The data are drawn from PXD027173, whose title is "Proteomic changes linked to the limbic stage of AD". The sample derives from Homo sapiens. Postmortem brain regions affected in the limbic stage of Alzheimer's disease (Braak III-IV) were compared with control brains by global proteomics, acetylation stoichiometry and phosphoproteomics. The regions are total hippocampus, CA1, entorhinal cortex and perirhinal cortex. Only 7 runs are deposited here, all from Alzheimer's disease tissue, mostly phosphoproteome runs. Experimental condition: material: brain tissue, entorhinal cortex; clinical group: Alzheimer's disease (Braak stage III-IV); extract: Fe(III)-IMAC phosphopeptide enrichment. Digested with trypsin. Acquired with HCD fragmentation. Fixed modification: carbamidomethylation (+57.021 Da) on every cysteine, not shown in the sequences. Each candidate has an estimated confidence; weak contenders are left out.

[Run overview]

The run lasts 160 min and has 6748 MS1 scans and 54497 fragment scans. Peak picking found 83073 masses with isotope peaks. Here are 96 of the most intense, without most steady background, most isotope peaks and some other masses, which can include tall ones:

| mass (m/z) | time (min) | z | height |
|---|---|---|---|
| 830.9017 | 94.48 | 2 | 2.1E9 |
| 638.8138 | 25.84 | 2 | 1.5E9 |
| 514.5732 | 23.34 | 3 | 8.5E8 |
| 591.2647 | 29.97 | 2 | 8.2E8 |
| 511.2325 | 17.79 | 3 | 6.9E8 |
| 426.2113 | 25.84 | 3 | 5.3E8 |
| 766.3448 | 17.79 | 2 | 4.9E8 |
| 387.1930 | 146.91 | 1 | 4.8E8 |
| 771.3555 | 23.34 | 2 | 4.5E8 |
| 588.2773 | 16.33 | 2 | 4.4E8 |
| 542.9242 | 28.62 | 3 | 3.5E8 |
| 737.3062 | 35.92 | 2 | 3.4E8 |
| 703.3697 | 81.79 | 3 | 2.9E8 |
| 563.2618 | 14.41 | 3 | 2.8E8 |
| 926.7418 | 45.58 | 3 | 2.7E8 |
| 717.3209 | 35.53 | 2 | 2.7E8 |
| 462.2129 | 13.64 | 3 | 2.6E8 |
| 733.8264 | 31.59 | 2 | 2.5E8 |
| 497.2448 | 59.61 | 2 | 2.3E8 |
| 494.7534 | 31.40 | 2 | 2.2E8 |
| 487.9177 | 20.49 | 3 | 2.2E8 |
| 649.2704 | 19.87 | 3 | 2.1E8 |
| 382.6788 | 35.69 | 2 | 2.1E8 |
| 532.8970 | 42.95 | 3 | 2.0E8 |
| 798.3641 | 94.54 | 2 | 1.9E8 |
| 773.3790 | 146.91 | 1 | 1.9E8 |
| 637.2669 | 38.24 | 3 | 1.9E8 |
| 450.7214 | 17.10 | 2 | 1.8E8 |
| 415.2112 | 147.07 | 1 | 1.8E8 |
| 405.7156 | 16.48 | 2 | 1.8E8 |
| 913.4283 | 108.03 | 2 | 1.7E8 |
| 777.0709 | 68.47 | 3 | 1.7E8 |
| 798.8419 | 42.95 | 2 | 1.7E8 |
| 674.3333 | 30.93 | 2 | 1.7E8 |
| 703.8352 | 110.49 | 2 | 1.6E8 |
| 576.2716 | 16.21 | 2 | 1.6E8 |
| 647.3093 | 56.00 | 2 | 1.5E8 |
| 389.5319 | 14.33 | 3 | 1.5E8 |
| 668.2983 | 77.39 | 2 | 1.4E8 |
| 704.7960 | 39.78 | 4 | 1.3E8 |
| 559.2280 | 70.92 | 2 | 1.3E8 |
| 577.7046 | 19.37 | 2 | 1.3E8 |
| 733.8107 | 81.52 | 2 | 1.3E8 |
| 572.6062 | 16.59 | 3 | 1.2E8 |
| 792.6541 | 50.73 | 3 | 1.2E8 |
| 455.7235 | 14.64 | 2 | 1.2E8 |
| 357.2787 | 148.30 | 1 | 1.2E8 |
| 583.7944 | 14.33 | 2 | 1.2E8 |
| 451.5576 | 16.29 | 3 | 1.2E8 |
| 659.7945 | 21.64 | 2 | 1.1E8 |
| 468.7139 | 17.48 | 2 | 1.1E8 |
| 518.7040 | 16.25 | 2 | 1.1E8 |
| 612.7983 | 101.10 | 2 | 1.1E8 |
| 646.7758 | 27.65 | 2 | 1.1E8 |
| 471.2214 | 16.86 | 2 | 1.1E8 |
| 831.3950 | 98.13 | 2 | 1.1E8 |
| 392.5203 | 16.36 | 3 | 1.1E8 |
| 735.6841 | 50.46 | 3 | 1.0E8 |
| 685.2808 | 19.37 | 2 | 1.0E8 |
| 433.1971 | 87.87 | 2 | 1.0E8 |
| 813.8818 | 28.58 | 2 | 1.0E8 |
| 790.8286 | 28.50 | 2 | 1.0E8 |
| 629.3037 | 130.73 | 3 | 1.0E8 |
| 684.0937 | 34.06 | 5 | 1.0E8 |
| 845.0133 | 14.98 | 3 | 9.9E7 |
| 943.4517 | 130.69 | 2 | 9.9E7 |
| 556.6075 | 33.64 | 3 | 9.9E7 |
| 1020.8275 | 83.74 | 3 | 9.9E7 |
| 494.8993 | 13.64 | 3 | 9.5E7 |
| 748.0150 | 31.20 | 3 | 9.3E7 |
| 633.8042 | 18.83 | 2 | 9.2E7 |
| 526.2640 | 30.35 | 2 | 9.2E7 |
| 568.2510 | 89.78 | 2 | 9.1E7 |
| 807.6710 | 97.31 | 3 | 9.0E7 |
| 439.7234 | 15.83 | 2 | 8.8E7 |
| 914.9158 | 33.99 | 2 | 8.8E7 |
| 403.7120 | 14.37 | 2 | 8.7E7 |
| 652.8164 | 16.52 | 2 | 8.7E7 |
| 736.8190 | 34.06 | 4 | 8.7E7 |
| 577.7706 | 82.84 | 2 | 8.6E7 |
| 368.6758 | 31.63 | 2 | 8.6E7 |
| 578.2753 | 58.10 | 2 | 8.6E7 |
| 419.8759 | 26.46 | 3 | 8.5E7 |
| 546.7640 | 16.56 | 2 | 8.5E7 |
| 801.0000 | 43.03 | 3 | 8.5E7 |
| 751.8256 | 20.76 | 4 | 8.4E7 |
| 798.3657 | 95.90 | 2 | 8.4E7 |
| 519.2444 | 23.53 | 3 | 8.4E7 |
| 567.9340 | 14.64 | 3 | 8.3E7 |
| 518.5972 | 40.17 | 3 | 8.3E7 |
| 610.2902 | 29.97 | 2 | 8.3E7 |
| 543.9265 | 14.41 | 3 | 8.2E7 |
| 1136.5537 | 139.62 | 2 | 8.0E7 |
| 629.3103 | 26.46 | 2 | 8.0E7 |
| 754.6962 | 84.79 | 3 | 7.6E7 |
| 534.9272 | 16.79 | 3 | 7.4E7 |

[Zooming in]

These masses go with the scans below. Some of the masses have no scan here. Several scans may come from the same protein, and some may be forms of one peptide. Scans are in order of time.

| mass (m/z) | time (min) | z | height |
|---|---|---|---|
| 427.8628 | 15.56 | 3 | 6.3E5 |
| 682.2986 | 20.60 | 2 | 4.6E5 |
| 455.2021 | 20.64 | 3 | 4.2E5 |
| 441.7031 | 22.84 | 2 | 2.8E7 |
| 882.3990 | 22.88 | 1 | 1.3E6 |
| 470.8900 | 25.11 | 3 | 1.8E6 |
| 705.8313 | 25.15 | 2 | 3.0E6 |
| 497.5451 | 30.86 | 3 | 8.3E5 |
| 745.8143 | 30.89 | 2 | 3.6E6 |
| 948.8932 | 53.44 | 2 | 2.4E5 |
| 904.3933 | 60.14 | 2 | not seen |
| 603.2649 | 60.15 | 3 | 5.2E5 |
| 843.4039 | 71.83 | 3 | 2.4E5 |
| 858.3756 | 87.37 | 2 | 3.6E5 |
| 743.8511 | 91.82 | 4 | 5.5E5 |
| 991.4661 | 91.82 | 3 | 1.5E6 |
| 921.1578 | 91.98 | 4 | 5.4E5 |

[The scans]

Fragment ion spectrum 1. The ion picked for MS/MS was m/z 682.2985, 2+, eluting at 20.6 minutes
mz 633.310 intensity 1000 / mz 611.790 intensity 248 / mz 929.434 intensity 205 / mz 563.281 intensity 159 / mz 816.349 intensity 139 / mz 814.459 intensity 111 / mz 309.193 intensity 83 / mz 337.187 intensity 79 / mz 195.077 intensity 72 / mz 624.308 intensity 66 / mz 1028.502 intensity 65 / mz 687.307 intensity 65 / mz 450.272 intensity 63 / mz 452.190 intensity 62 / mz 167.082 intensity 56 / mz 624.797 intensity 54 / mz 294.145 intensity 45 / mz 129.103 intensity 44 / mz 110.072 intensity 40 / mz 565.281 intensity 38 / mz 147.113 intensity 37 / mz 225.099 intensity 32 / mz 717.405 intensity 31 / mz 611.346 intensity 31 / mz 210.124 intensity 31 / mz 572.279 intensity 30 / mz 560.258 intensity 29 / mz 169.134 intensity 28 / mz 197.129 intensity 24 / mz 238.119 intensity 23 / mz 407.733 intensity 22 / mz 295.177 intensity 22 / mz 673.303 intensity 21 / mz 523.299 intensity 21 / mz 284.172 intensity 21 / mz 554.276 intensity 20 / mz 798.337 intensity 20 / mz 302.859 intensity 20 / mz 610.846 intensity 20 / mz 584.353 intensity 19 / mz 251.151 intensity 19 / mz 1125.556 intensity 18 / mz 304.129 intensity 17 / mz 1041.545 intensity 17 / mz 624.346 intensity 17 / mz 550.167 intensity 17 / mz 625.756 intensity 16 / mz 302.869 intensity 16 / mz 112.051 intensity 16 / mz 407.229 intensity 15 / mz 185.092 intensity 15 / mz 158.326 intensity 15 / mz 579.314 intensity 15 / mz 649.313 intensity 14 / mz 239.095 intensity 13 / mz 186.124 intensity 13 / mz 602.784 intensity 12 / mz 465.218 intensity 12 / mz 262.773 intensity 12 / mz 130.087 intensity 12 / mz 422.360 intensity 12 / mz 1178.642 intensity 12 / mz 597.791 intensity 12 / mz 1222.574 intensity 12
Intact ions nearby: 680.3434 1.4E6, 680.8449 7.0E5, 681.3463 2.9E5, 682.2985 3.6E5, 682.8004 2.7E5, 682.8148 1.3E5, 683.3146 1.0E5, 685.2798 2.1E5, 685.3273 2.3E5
Shortlist:
#1 AS(ph)PVLEDNSSHK | 99%
Annotation:
mz,ion
147.113,y1 +K
284.172,y2 +H
572.279,y5 +NSS
687.307,y6 +D
816.349,y7 +E
929.434,y8 +L
465.218,y8²⁺
1028.502,y9 +V
1125.556,y10 +P
563.281,y10²⁺
129.103,y1-H2O
130.087,y1-NH3
798.337,y7-H2O
597.791,y11-H3PO4²⁺
238.119,b3-H3PO4
337.187,b4-H3PO4
450.272,b5-H3PO4
579.314,b6-H3PO4
560.258,b11-H3PO4²⁺
633.310,precursor-H3PO4²⁺
169.134,internal-PV-CO
197.129,internal-PV
225.099,internal-SH
110.072,immonium H

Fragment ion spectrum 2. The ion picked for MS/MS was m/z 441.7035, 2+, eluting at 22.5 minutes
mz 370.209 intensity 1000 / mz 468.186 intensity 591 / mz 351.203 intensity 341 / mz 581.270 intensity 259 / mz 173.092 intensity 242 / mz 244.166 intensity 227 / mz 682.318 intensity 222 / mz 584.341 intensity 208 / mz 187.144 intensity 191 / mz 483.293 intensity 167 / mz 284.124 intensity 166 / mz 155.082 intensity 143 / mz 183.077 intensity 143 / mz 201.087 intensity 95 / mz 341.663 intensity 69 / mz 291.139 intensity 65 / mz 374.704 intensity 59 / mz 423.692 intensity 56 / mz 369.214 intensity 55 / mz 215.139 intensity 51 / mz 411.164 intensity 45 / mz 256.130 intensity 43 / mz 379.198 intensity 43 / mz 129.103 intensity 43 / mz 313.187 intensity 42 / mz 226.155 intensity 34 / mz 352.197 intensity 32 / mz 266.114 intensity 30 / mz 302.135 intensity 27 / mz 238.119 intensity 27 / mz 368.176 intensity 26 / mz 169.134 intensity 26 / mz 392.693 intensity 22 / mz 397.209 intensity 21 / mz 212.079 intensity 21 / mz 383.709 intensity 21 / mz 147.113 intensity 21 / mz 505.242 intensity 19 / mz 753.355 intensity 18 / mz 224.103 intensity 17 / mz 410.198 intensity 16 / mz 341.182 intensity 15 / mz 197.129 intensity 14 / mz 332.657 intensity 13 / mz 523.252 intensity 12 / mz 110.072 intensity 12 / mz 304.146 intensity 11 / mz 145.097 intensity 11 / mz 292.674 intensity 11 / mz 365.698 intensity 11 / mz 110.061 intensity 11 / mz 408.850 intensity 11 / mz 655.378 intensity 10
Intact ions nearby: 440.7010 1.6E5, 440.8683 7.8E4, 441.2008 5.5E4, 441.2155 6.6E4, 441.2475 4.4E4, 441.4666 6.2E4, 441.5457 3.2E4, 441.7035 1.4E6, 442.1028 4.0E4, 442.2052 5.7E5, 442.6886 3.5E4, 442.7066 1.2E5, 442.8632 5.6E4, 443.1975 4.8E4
Shortlist:
#1 EATLGS(ph)PK | 99%
Annotation:
mz,ion
147.113,y1 +K
244.166,y2 +P
411.164,y3 +S(ph)
468.186,y4 +G
581.270,y5 +L
291.139,y5²⁺
682.318,y6 +T
341.663,y6²⁺
753.355,y7 +A
201.087,b2 +EA
302.135,b3 +T
129.103,y1-H2O
226.155,y2-H2O
313.187,y3-H3PO4
370.209,y4-H3PO4
483.293,y5-H3PO4
584.341,y6-H3PO4
292.674,y6-H3PO4²⁺
332.657,y6-H2O²⁺
655.378,y7-H3PO4
368.176,y7-H2O²⁺
183.077,b2-H2O
284.124,b3-H2O
397.209,b4-H2O
173.092,a2
187.144,internal-TL-CO
197.129,internal-TL-H2O
215.139,internal-TL

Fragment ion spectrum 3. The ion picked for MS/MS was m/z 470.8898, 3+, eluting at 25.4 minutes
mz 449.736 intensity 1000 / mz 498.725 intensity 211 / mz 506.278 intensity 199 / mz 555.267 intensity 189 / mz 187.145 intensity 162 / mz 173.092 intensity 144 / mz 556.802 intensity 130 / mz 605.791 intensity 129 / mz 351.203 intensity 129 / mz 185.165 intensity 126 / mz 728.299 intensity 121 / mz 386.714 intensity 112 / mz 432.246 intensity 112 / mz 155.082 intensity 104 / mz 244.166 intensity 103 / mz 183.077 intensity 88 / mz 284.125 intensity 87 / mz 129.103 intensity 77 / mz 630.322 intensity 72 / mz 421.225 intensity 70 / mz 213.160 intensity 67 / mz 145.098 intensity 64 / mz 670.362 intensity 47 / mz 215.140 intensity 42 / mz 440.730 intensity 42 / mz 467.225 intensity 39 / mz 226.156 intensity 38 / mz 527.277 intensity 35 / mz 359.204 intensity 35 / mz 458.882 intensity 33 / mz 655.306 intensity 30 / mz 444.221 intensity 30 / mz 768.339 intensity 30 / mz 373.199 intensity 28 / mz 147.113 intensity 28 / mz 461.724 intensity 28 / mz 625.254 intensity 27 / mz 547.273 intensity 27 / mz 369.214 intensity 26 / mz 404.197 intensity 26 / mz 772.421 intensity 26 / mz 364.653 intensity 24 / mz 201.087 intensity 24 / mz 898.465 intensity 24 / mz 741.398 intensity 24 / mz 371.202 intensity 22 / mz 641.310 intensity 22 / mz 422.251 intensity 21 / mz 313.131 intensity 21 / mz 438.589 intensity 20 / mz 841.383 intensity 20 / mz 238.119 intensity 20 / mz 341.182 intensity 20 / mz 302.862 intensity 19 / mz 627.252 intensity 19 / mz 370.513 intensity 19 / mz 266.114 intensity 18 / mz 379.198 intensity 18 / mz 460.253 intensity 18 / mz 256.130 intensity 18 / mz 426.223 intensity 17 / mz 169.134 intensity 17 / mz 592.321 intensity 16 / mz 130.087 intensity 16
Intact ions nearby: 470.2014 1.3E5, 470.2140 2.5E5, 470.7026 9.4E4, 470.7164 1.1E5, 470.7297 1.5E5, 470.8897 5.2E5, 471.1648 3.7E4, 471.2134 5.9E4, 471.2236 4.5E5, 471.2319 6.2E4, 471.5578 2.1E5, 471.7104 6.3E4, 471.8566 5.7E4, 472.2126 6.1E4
Relative to scan 2, the neutral mass is about 528.26 Da heavier. Shared peaks include that scan's b2, y1 and y2. Moved by the same mass, divided by the ion's charge: that scan's y5²⁺ to 555.267 (y10²⁺ here), y6²⁺ to 605.791 (y11²⁺ here).
Shortlist:
#1 EATLGS(ph)PKDTSPK | 99%
Annotation:
mz,ion
147.113,y1 +K
244.166,y2 +P
432.246,y4 +TS
547.273,y5 +D
772.421,y7 +PK
386.714,y7²⁺
498.725,y9²⁺ +GS(ph)
555.267,y10²⁺ +L
370.513,y10³⁺
605.791,y11²⁺ +T
404.197,y11³⁺
641.310,y12²⁺ +A
201.087,b2 +EA
129.103,y1-H2O
130.087,y1-NH3
226.156,y2-H2O
421.225,y8-H3PO4²⁺
898.465,y9-H3PO4
449.736,y9-H3PO4²⁺
506.278,y10-H3PO4²⁺
556.802,y11-H3PO4²⁺
592.321,y12-H3PO4²⁺
183.077,b2-H2O
284.125,b3-H2O
173.092,a2
187.145,internal-TL-CO
215.140,internal-TL
341.182,internal-PKD

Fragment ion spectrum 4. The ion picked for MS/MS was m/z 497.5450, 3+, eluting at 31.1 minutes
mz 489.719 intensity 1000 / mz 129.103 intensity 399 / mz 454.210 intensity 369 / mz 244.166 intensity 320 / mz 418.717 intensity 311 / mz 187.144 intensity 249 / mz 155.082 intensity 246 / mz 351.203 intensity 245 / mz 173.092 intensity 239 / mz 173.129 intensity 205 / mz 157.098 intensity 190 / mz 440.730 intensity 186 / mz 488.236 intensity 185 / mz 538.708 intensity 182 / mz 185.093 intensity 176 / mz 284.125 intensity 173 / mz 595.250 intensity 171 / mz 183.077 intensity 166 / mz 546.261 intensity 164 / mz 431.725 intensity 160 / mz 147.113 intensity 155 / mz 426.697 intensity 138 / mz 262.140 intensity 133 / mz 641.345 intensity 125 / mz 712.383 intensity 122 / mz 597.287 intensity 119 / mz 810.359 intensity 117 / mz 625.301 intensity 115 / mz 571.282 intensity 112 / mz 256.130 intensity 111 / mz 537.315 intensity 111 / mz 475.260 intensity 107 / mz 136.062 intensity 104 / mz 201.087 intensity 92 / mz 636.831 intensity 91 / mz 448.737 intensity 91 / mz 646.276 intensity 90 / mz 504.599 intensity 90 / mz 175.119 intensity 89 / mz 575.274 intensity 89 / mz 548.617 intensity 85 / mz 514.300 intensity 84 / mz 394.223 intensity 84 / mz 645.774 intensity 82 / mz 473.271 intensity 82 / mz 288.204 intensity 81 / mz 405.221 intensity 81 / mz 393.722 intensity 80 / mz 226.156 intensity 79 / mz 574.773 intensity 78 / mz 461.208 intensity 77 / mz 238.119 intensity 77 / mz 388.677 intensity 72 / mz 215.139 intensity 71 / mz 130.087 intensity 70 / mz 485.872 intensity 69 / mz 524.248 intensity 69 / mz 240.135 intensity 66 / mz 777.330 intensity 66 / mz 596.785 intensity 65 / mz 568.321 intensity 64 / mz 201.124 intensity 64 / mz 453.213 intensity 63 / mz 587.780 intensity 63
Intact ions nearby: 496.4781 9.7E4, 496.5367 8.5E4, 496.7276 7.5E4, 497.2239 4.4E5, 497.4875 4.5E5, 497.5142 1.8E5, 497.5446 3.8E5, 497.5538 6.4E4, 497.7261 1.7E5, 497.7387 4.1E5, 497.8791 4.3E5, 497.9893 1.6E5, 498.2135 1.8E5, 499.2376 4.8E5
Compared with scan 3, this peptide measures about 79.97 Da heavier. Recurring here: scan 3's b2, y1 and y2. Shifted by that mass, divided by the ion's charge: scan 3's y7²⁺ to 426.697, y9²⁺ to 538.708, y10²⁺ to 595.250, y11²⁺ to 645.774.
Shortlist:
#1 EATLGS(ph)PKDTS(ph)PK | 85%
#2 EATLGS(ph)PKDT(ph)SPK | 10%
The site of the modification is ambiguous.
Annotation, taking the likeliest candidate:
mz,ion
147.113,y1 +K
244.166,y2 +P
426.697,y7²⁺
538.708,y9²⁺ +GS(ph)
595.250,y10²⁺ +L
645.774,y11²⁺ +T
201.087,b2 +EA
129.103,y1-H2O
130.087,y1-NH3
226.156,y2-H2O
157.098,y3-H3PO4²⁺
461.208,y8-H3PO4²⁺
489.719,y9-H3PO4²⁺
546.261,y10-H3PO4²⁺
596.785,y11-H3PO4²⁺
183.077,b2-H2O
284.125,b3-H2O
173.092,a2
646.276,y11²⁺ iso1

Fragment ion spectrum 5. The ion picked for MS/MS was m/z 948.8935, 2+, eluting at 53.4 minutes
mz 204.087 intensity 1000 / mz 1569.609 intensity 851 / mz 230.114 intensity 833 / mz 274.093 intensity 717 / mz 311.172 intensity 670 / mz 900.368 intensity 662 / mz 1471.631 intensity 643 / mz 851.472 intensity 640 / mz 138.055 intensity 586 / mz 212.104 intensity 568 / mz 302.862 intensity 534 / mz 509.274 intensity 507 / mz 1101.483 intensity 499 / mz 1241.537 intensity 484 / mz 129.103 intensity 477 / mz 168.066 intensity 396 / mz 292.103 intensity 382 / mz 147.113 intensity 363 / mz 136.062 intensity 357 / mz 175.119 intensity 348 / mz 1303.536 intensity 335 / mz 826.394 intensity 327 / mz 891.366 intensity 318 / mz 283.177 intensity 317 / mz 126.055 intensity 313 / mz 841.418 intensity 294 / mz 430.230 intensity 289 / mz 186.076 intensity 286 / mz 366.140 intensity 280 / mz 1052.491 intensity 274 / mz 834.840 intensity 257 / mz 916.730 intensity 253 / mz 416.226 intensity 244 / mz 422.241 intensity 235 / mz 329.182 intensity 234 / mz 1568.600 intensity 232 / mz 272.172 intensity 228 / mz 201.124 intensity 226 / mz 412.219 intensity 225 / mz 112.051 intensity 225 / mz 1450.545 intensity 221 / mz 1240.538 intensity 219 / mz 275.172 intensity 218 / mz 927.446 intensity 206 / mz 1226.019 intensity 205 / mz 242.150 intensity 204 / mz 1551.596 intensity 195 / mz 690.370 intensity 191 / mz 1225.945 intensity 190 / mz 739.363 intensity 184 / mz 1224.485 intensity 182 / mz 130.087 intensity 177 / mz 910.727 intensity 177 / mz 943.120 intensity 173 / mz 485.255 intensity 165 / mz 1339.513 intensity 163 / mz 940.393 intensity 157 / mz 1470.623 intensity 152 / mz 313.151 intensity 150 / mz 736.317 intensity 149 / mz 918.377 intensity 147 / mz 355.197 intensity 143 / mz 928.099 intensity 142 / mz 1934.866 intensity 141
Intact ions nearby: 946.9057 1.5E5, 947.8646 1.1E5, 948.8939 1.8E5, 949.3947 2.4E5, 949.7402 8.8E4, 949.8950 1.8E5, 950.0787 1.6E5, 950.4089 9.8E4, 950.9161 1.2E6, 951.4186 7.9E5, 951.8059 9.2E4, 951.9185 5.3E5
Shortlist:
#1 GATVTEDS(ph)ETSTESFQK | 95%
Annotation:
mz,ion
147.113,y1 +K
275.172,y2 +Q
422.241,y3 +F
509.274,y4 +S
739.363,y6 +TE
826.394,y7 +S
927.446,y8 +T
1568.600,y13
230.114,b3 +GAT
329.182,b4 +V
430.230,b5 +T
129.103,y1-H2O
130.087,y1-NH3
1240.538,y11-H3PO4
1470.623,y13-H3PO4
212.104,b3-H2O
311.172,b4-H2O
412.219,b5-H2O

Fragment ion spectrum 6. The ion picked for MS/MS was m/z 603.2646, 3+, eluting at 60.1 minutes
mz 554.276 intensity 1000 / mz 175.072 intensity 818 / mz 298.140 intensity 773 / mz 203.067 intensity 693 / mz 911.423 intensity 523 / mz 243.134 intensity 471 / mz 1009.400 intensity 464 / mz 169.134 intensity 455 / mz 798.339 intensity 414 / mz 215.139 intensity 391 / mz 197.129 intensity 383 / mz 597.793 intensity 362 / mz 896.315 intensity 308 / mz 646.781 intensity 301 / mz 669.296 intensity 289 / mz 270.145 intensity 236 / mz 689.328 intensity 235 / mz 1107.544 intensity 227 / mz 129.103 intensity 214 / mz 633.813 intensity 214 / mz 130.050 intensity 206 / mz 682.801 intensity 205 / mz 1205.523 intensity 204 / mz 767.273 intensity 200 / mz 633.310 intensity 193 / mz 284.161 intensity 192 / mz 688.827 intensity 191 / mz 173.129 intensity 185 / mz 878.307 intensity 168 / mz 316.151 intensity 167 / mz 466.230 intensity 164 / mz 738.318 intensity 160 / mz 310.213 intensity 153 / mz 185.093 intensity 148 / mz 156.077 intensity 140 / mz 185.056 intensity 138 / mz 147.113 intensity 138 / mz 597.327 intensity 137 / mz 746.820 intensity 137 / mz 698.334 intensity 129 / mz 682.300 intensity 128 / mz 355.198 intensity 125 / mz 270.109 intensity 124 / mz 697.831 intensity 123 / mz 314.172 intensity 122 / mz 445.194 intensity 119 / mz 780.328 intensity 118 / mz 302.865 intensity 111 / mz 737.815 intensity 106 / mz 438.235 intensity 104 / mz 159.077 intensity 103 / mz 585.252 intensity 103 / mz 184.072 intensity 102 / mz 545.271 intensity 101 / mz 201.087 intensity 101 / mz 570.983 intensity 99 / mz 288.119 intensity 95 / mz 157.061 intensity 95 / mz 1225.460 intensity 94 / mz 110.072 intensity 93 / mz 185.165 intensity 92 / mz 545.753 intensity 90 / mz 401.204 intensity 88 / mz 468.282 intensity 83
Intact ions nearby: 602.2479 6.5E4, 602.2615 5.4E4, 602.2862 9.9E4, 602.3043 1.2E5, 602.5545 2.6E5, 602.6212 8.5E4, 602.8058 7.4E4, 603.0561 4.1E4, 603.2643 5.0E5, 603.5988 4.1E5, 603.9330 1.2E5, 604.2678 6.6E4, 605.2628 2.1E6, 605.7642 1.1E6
Shortlist:
#1 DSLEASPVLEDNSS(ph)HK | 50%
#2 DSLEASPVLEDNS(ph)SHK | 45%
The site of the modification is ambiguous.
Annotation, taking the likeliest candidate:
mz,ion
147.113,y1 +K
767.273,y6
896.315,y7 +E
1009.400,y8 +L
1205.523,y10 +PV
646.781,y11²⁺ +S
682.300,y12²⁺ +A
746.820,y13²⁺ +E
203.067,b2 +DS
316.151,b3 +L
445.194,b4 +E
129.103,y1-H2O
669.296,y6-H3PO4
798.339,y7-H3PO4
878.307,y7-H2O
911.423,y8-H3PO4
1107.544,y10-H3PO4
597.793,y11-H3PO4²⁺
633.310,y12-H3PO4²⁺
697.831,y13-H3PO4²⁺
737.815,y13-H2O²⁺
185.056,b2-H2O
298.140,b3-H2O
585.252,b6-H2O
175.072,a2
159.077,internal-AS
169.134,internal-PV-CO
185.093,internal-SP
197.129,internal-PV
201.087,internal-EA
215.139,internal-LE-CO
243.134,internal-LE
270.109,internal-EAS-H2O
284.161,internal-SPV
288.119,internal-EAS
310.213,internal-PVL
314.172,internal-LEA
355.198,internal-ASPV
401.204,internal-SLEA
110.072,immonium H
633.813,y12-H3PO4²⁺ iso1
682.801,y12²⁺ iso1
698.334,y13-H3PO4²⁺ iso1
738.318,y13-H2O²⁺ iso1

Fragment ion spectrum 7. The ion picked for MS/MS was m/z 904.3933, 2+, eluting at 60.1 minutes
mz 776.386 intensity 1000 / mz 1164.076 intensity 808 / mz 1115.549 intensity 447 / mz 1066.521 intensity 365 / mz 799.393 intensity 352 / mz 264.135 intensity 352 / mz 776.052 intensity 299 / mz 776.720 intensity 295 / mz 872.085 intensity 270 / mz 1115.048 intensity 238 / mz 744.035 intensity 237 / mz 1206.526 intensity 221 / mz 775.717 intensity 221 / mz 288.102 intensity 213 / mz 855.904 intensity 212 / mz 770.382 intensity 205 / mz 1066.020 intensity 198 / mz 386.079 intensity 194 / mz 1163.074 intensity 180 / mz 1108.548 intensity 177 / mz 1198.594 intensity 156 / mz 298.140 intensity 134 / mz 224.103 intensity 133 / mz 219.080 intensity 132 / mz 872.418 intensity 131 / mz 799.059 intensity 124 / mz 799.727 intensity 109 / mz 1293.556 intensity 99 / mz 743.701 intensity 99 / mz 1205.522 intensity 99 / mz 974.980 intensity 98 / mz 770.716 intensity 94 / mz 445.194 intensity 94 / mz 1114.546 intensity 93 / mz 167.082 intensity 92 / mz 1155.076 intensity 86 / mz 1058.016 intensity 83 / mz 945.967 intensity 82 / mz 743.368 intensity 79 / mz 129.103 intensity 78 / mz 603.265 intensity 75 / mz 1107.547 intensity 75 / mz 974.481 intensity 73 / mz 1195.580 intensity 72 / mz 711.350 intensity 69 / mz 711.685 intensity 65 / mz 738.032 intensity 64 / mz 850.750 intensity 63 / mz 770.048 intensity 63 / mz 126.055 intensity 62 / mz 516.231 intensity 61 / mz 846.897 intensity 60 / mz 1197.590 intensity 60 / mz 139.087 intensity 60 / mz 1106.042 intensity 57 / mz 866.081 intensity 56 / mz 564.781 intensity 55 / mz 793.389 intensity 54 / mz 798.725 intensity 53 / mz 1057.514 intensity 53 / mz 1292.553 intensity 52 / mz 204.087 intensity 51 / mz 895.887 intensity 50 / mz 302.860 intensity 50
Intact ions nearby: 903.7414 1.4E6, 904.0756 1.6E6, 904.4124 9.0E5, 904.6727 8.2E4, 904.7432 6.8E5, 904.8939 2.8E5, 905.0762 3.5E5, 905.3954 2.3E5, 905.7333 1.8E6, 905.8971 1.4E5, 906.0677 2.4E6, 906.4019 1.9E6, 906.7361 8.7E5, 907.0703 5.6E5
Shortlist:
#1 DSLEASPVLEDNSS(ph)HK | 45%
#2 DSLEASPVLEDNS(ph)SHK | 45%
The site of the modification is ambiguous.
Annotation, taking the likeliest candidate:
mz,ion
1205.522,y10
1292.553,y11 +S
445.194,b4
516.231,b5 +A
603.265,b6 +S
129.103,y1-H2O
1107.547,y10-H3PO4
298.140,b3-H2O
895.887,precursor-NH3²⁺

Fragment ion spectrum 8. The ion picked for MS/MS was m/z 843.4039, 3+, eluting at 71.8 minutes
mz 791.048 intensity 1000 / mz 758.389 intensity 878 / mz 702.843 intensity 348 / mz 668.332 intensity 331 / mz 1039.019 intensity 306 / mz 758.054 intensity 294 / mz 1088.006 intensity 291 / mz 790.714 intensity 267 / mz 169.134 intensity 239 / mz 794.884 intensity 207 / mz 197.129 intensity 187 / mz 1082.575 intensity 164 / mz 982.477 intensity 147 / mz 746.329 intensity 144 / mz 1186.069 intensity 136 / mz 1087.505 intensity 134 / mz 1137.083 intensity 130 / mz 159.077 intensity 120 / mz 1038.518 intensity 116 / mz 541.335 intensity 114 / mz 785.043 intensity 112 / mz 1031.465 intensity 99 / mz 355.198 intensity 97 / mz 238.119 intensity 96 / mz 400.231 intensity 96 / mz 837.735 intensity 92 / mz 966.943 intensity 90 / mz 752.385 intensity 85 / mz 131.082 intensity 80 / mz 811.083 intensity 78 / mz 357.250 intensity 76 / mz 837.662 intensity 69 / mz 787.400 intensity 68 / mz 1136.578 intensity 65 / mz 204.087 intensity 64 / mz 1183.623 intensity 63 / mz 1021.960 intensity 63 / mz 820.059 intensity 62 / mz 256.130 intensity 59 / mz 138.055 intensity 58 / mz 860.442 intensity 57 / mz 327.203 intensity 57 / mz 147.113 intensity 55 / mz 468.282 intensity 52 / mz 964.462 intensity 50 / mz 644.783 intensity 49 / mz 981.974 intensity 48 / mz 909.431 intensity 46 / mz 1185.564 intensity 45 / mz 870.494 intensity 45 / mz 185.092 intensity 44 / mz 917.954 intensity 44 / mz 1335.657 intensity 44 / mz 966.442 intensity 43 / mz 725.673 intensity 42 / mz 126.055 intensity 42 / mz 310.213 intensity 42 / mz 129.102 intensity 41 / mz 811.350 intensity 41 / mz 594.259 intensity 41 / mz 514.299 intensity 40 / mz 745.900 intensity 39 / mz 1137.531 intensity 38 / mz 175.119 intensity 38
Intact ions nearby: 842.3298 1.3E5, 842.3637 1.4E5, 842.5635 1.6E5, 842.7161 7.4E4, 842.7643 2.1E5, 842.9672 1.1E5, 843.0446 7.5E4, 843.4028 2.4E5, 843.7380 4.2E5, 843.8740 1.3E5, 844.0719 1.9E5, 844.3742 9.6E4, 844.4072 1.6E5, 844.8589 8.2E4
Shortlist:
#1 ASPVLEDNSS(ph)HKTPDSLEPSPLK | 45%
#2 ASPVLEDNS(ph)SHKTPDSLEPSPLK | 35%
#3 ASPVLEDNSSHKT(ph)PDSLEPSPLK | 15%
The site of the modification is ambiguous.
Annotation, taking the likeliest candidate:
mz,ion
147.113,y1 +K
357.250,y3 +PL
541.335,y5 +PS
870.494,y8 +SLE
1082.575,y10 +PD
1183.623,y11 +T
966.442,y17²⁺
1087.505,y19²⁺ +LE
1185.564,y21²⁺ +PV
790.714,y21³⁺
159.077,b2 +AS
256.130,b3 +P
355.198,b4 +V
468.282,b5 +L
129.102,y1-H2O
981.974,y18-H3PO4²⁺
1021.960,y18-H2O²⁺
1038.518,y19-H3PO4²⁺
1136.578,y21-H3PO4²⁺
238.119,b3-H2O
131.082,a2
327.203,a4
837.735,precursor-NH3³⁺
966.943,y17²⁺ iso1
1088.006,y19²⁺ iso1
1137.083,y21-H3PO4²⁺ iso1

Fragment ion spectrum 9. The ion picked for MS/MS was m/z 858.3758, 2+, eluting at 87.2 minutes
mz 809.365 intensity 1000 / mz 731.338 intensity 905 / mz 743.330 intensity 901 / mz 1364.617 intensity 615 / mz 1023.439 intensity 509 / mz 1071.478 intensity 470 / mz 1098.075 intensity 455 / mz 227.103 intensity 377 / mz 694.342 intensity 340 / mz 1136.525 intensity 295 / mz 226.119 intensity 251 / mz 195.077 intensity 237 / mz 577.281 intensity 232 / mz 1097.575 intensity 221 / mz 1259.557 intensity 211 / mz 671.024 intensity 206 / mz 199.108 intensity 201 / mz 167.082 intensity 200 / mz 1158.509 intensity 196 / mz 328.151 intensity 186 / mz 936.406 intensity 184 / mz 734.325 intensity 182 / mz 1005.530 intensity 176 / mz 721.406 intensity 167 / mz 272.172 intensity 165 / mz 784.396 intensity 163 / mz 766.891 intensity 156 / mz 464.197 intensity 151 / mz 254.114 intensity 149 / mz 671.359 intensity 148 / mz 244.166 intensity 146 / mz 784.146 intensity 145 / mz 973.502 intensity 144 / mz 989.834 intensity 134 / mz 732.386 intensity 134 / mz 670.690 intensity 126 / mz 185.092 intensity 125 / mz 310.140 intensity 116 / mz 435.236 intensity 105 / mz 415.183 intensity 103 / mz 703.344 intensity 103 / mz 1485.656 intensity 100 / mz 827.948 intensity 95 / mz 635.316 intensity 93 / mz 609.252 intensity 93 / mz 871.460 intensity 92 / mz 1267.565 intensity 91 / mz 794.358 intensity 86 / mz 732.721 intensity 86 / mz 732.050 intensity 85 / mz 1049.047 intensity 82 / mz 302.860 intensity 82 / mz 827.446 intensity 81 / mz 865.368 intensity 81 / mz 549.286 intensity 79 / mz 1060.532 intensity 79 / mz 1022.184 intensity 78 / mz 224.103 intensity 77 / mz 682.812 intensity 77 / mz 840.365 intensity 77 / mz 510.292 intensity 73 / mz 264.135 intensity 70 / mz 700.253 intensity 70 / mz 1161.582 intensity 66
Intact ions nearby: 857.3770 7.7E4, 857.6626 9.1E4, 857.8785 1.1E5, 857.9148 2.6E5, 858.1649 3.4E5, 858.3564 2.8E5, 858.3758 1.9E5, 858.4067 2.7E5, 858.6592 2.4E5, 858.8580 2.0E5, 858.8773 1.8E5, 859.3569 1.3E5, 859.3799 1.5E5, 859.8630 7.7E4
Shortlist:
#1 ETPETSPESLSFS(ph)PK | 80%
#2 ETPETSPESLS(ph)FSPK | 15%
The site of the modification is ambiguous.
Annotation, taking the likeliest candidate:
mz,ion
244.166,y2 +PK
1259.557,y11
1485.656,y13 +PE
743.330,y13²⁺
328.151,b3 +ETP
1071.478,b10
1158.509,b11 +S
973.502,y9-H3PO4
1060.532,y10-H3PO4
1161.582,y11-H3PO4
694.342,y13-H3PO4²⁺
734.325,y13-H2O²⁺
310.140,b3-H2O
415.183,internal-PETS

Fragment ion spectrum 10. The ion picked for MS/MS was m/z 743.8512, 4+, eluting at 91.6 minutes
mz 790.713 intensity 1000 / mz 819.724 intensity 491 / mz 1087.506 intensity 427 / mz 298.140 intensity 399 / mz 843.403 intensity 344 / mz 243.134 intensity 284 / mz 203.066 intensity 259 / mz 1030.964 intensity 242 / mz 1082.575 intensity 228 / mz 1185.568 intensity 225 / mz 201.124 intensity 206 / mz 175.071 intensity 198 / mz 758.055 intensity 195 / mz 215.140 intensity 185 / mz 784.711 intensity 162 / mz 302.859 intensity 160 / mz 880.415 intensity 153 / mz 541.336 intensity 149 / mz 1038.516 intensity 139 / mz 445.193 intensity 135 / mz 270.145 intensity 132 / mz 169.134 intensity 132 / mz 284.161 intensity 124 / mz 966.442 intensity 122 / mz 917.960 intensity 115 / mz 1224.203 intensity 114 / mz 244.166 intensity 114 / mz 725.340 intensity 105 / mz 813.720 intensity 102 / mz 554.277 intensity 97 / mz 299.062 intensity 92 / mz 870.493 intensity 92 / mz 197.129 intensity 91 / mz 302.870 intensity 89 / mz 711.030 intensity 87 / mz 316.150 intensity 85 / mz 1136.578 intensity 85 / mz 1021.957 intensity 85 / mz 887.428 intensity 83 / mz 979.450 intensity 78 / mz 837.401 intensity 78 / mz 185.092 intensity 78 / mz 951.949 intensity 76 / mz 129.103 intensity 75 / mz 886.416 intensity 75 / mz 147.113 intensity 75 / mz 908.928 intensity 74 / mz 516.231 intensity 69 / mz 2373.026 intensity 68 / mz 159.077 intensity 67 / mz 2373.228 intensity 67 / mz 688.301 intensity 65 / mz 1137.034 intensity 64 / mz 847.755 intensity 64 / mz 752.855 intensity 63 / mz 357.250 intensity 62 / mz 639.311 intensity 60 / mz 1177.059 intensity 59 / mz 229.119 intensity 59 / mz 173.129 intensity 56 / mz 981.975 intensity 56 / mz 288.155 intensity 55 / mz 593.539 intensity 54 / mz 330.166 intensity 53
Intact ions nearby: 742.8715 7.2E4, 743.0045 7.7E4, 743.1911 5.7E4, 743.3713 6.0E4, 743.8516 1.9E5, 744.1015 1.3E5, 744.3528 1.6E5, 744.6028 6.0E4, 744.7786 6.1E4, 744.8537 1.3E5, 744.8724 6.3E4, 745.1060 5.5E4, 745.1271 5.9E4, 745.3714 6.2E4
Shortlist:
#1 DSLEASPVLEDNSSHKT(ph)PDSLEPSPLK | 65%
#2 DSLEASPVLEDNSS(ph)HKTPDSLEPSPLK | 15%
#3 DSLEASPVLEDNS(ph)SHKTPDSLEPSPLK | 15%
The site of the modification is ambiguous.
Annotation, taking the likeliest candidate:
mz,ion
147.113,y1 +K
357.250,y3 +PL
541.336,y5 +PS
870.493,y8 +SLE
1082.575,y10 +PD
908.928,y16²⁺
966.442,y17²⁺ +D
1030.964,y18²⁺ +E
1087.506,y19²⁺ +L
725.340,y19³⁺
1137.034,y20²⁺ +V
1185.568,y21²⁺ +P
790.713,y21³⁺
819.724,y22³⁺ +S
843.403,y23³⁺ +A
886.416,y24³⁺ +E
203.066,b2 +DS
316.150,b3 +L
445.193,b4 +E
516.231,b5 +A
129.103,y1-H2O
981.975,y18-H3PO4²⁺
1021.957,y18-H2O²⁺
1038.516,y19-H3PO4²⁺
1136.578,y21-H3PO4²⁺
1177.059,y21-NH3²⁺
298.140,b3-H2O
175.071,a2
288.155,a3
159.077,internal-AS
169.134,internal-PV-CO
173.129,internal-SL-CO
185.092,internal-SP
197.129,internal-PV
201.124,internal-SL
215.140,internal-LE-CO
243.134,internal-LE
284.161,internal-SPV
330.166,internal-SLE

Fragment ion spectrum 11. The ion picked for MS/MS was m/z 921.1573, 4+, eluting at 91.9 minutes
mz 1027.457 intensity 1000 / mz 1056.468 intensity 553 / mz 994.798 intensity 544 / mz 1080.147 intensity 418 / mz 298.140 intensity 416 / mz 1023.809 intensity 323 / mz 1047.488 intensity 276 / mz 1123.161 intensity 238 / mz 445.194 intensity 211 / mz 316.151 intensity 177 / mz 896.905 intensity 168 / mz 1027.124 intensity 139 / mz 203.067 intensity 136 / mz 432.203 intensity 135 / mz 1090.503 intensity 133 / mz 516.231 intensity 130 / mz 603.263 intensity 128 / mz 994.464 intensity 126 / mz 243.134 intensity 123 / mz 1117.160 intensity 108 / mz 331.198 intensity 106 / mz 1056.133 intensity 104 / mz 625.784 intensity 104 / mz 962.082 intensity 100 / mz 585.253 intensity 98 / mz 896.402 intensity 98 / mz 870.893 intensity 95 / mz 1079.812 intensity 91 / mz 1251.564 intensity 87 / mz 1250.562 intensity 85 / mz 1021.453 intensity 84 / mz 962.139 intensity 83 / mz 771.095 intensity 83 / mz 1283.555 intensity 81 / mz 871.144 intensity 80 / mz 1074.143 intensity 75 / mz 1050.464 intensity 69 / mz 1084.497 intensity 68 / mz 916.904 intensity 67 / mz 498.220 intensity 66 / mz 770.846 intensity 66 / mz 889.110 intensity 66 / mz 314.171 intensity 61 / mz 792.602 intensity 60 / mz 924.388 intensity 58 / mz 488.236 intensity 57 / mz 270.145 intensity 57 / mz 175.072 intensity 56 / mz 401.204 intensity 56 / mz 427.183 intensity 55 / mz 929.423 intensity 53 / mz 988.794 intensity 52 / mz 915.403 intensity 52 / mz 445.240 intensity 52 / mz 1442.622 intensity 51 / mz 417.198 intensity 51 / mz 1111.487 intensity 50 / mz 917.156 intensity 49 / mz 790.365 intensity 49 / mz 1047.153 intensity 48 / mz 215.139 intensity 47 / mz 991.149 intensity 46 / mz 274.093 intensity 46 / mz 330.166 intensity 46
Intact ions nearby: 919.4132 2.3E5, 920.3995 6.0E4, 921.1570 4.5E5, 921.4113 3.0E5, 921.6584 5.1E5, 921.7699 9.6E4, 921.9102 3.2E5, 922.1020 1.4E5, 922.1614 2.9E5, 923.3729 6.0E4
Shortlist:
#1 DSLEASPVLEDNSSHKT(ph)PDSLEPSPLKES(ph)PCR | 35%
#2 DSLEASPVLEDNSS(ph)HKTPDSLEPSPLKES(ph)PCR | 15%
#3 DSLEASPVLEDNS(ph)SHKTPDSLEPSPLKES(ph)PCR | 15%
#4 DSLEASPVLEDNSSHKT(ph)PDSLEPS(ph)PLKESPCR | 10%
The site of the modification is ambiguous.
Annotation, taking the likeliest candidate:
mz,ion
432.203,y3 +PCR
1250.562,y10
625.784,y10²⁺
790.365,y13²⁺ +SLE
896.402,y15²⁺ +PD
1027.124,y26³⁺
1056.133,y27³⁺ +S
1079.812,y28³⁺ +A
203.067,b2 +DS
316.151,b3 +L
445.194,b4 +E
516.231,b5 +A
603.263,b6 +S
298.140,b3-H2O
427.183,b4-H2O
498.220,b5-H2O
585.253,b6-H2O
175.072,a2
417.198,a4
488.236,a5
916.904,precursor-NH3⁴⁺
314.171,internal-LEA
330.166,internal-SLE
401.204,internal-SLEA
896.905,y15²⁺ iso1
917.156,precursor-NH3⁴⁺ iso1
1251.564,y10 iso1

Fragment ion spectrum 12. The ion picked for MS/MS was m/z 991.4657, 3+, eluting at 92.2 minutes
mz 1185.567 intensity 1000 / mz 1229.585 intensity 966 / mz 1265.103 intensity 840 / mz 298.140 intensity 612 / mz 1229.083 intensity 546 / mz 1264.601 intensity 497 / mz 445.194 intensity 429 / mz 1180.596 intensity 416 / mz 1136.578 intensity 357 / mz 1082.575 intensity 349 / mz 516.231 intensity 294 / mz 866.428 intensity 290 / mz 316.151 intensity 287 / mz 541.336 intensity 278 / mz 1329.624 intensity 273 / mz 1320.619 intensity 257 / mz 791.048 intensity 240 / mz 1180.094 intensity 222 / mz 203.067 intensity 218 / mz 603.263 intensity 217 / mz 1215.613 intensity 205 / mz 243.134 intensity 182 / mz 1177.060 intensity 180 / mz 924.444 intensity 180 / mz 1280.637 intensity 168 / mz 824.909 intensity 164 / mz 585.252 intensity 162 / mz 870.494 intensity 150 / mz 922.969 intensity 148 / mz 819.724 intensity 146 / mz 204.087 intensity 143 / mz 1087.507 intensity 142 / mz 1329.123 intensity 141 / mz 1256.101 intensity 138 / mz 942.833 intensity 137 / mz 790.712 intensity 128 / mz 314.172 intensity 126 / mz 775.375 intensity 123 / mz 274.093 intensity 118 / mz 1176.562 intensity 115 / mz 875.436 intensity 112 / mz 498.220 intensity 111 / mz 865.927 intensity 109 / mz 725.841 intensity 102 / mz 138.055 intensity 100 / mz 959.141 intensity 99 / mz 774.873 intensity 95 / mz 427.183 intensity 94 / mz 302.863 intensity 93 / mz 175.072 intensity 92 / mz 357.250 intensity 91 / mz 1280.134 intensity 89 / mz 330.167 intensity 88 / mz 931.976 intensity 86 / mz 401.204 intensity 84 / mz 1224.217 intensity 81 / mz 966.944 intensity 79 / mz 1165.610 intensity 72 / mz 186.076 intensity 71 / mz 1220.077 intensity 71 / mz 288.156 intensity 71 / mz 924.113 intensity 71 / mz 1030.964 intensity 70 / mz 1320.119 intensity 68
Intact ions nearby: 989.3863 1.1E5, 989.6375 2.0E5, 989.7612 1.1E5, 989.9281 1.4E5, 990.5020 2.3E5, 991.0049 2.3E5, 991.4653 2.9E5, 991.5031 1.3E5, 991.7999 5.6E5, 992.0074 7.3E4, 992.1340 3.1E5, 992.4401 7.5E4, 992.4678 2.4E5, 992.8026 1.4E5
Shortlist:
#1 DSLEASPVLEDNSSHKT(ph)PDSLEPSPLK | 80%
Annotation:
mz,ion
357.250,y3 +PLK
541.336,y5 +PS
870.494,y8 +SLE
1082.575,y10 +PD
1030.964,y18²⁺
1087.507,y19²⁺ +L
1185.567,y21²⁺ +PV
1229.083,y22²⁺ +S
1264.601,y23²⁺ +A
1329.123,y24²⁺ +E
924.113,y25³⁺ +L
203.067,b2 +DS
316.151,b3 +L
445.194,b4 +E
516.231,b5 +A
603.263,b6 +S
1165.610,y11-H3PO4
1136.578,y21-H3PO4²⁺
1176.562,y21-H2O²⁺
1177.060,y21-NH3²⁺
1180.094,y22-H3PO4²⁺
1220.077,y22-H2O²⁺
1215.613,y23-H3PO4²⁺
1280.134,y24-H3PO4²⁺
1320.119,y24-H2O²⁺
1320.619,y24-NH3²⁺
298.140,b3-H2O
427.183,b4-H2O
498.220,b5-H2O
585.252,b6-H2O
175.072,a2
288.156,a3
243.134,internal-LE
314.172,internal-LEA
330.167,internal-SLE
401.204,internal-SLEA
924.444,y25³⁺ iso1
1180.596,y22-H3PO4²⁺ iso1
1229.585,y22²⁺ iso1
1265.103,y23²⁺ iso1
1280.637,y24-H3PO4²⁺ iso1
1329.624,y24²⁺ iso1

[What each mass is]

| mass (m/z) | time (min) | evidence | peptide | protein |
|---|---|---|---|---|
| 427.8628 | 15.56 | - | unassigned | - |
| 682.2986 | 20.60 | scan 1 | AS(ph)PVLEDNSSHK | ANK2 |
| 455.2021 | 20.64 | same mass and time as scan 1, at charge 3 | AS(ph)PVLEDNSSHK | ANK2 |
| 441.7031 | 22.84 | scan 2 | EATLGS(ph)PK | ANK2 |
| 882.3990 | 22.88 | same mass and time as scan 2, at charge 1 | EATLGS(ph)PK | ANK2 |
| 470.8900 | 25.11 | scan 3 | EATLGS(ph)PKDTSPK | ANK2 |
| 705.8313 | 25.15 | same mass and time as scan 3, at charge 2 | EATLGS(ph)PKDTSPK | ANK2 |
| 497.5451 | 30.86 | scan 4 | EATLGS(ph)PKDTS(ph)PK (site uncertain) | ANK2 |
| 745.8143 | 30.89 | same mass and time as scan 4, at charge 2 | EATLGS(ph)PKDTS(ph)PK (site uncertain) | ANK2 |
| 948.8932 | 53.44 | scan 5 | GATVTEDS(ph)ETSTESFQK | ANK2 |
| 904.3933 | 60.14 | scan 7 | DSLEASPVLEDNSS(ph)HK (site uncertain) | ANK2 |
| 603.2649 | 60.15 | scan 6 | DSLEASPVLEDNSS(ph)HK (site uncertain) | ANK2 |
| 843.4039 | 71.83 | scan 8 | ASPVLEDNSS(ph)HKTPDSLEPSPLK (site uncertain) | ANK2 |
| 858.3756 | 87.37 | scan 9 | ETPETSPESLSFS(ph)PK (site uncertain) | ANK2 |
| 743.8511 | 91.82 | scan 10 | DSLEASPVLEDNSSHKT(ph)PDSLEPSPLK (site uncertain) | ANK2 |
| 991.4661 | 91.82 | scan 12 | DSLEASPVLEDNSSHKT(ph)PDSLEPSPLK (uncertain) | ANK2, if the peptide is right |
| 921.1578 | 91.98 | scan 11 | DSLEASPVLEDNSSHKT(ph)PDSLEPSPLKES(ph)PCR (only a guess) | ANK2, if the peptide is right |

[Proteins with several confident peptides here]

- Scans 1, 2, 3, 4, 5, 6, 7, 8, 9 and 10: 8 peptides of Ankyrin-2 (ANK2, Q01484). These scans cover residues 2238-2252, 2293-2322 and 2435-2461 of its 3957 residues. Scans 11 and 12 may belong here too.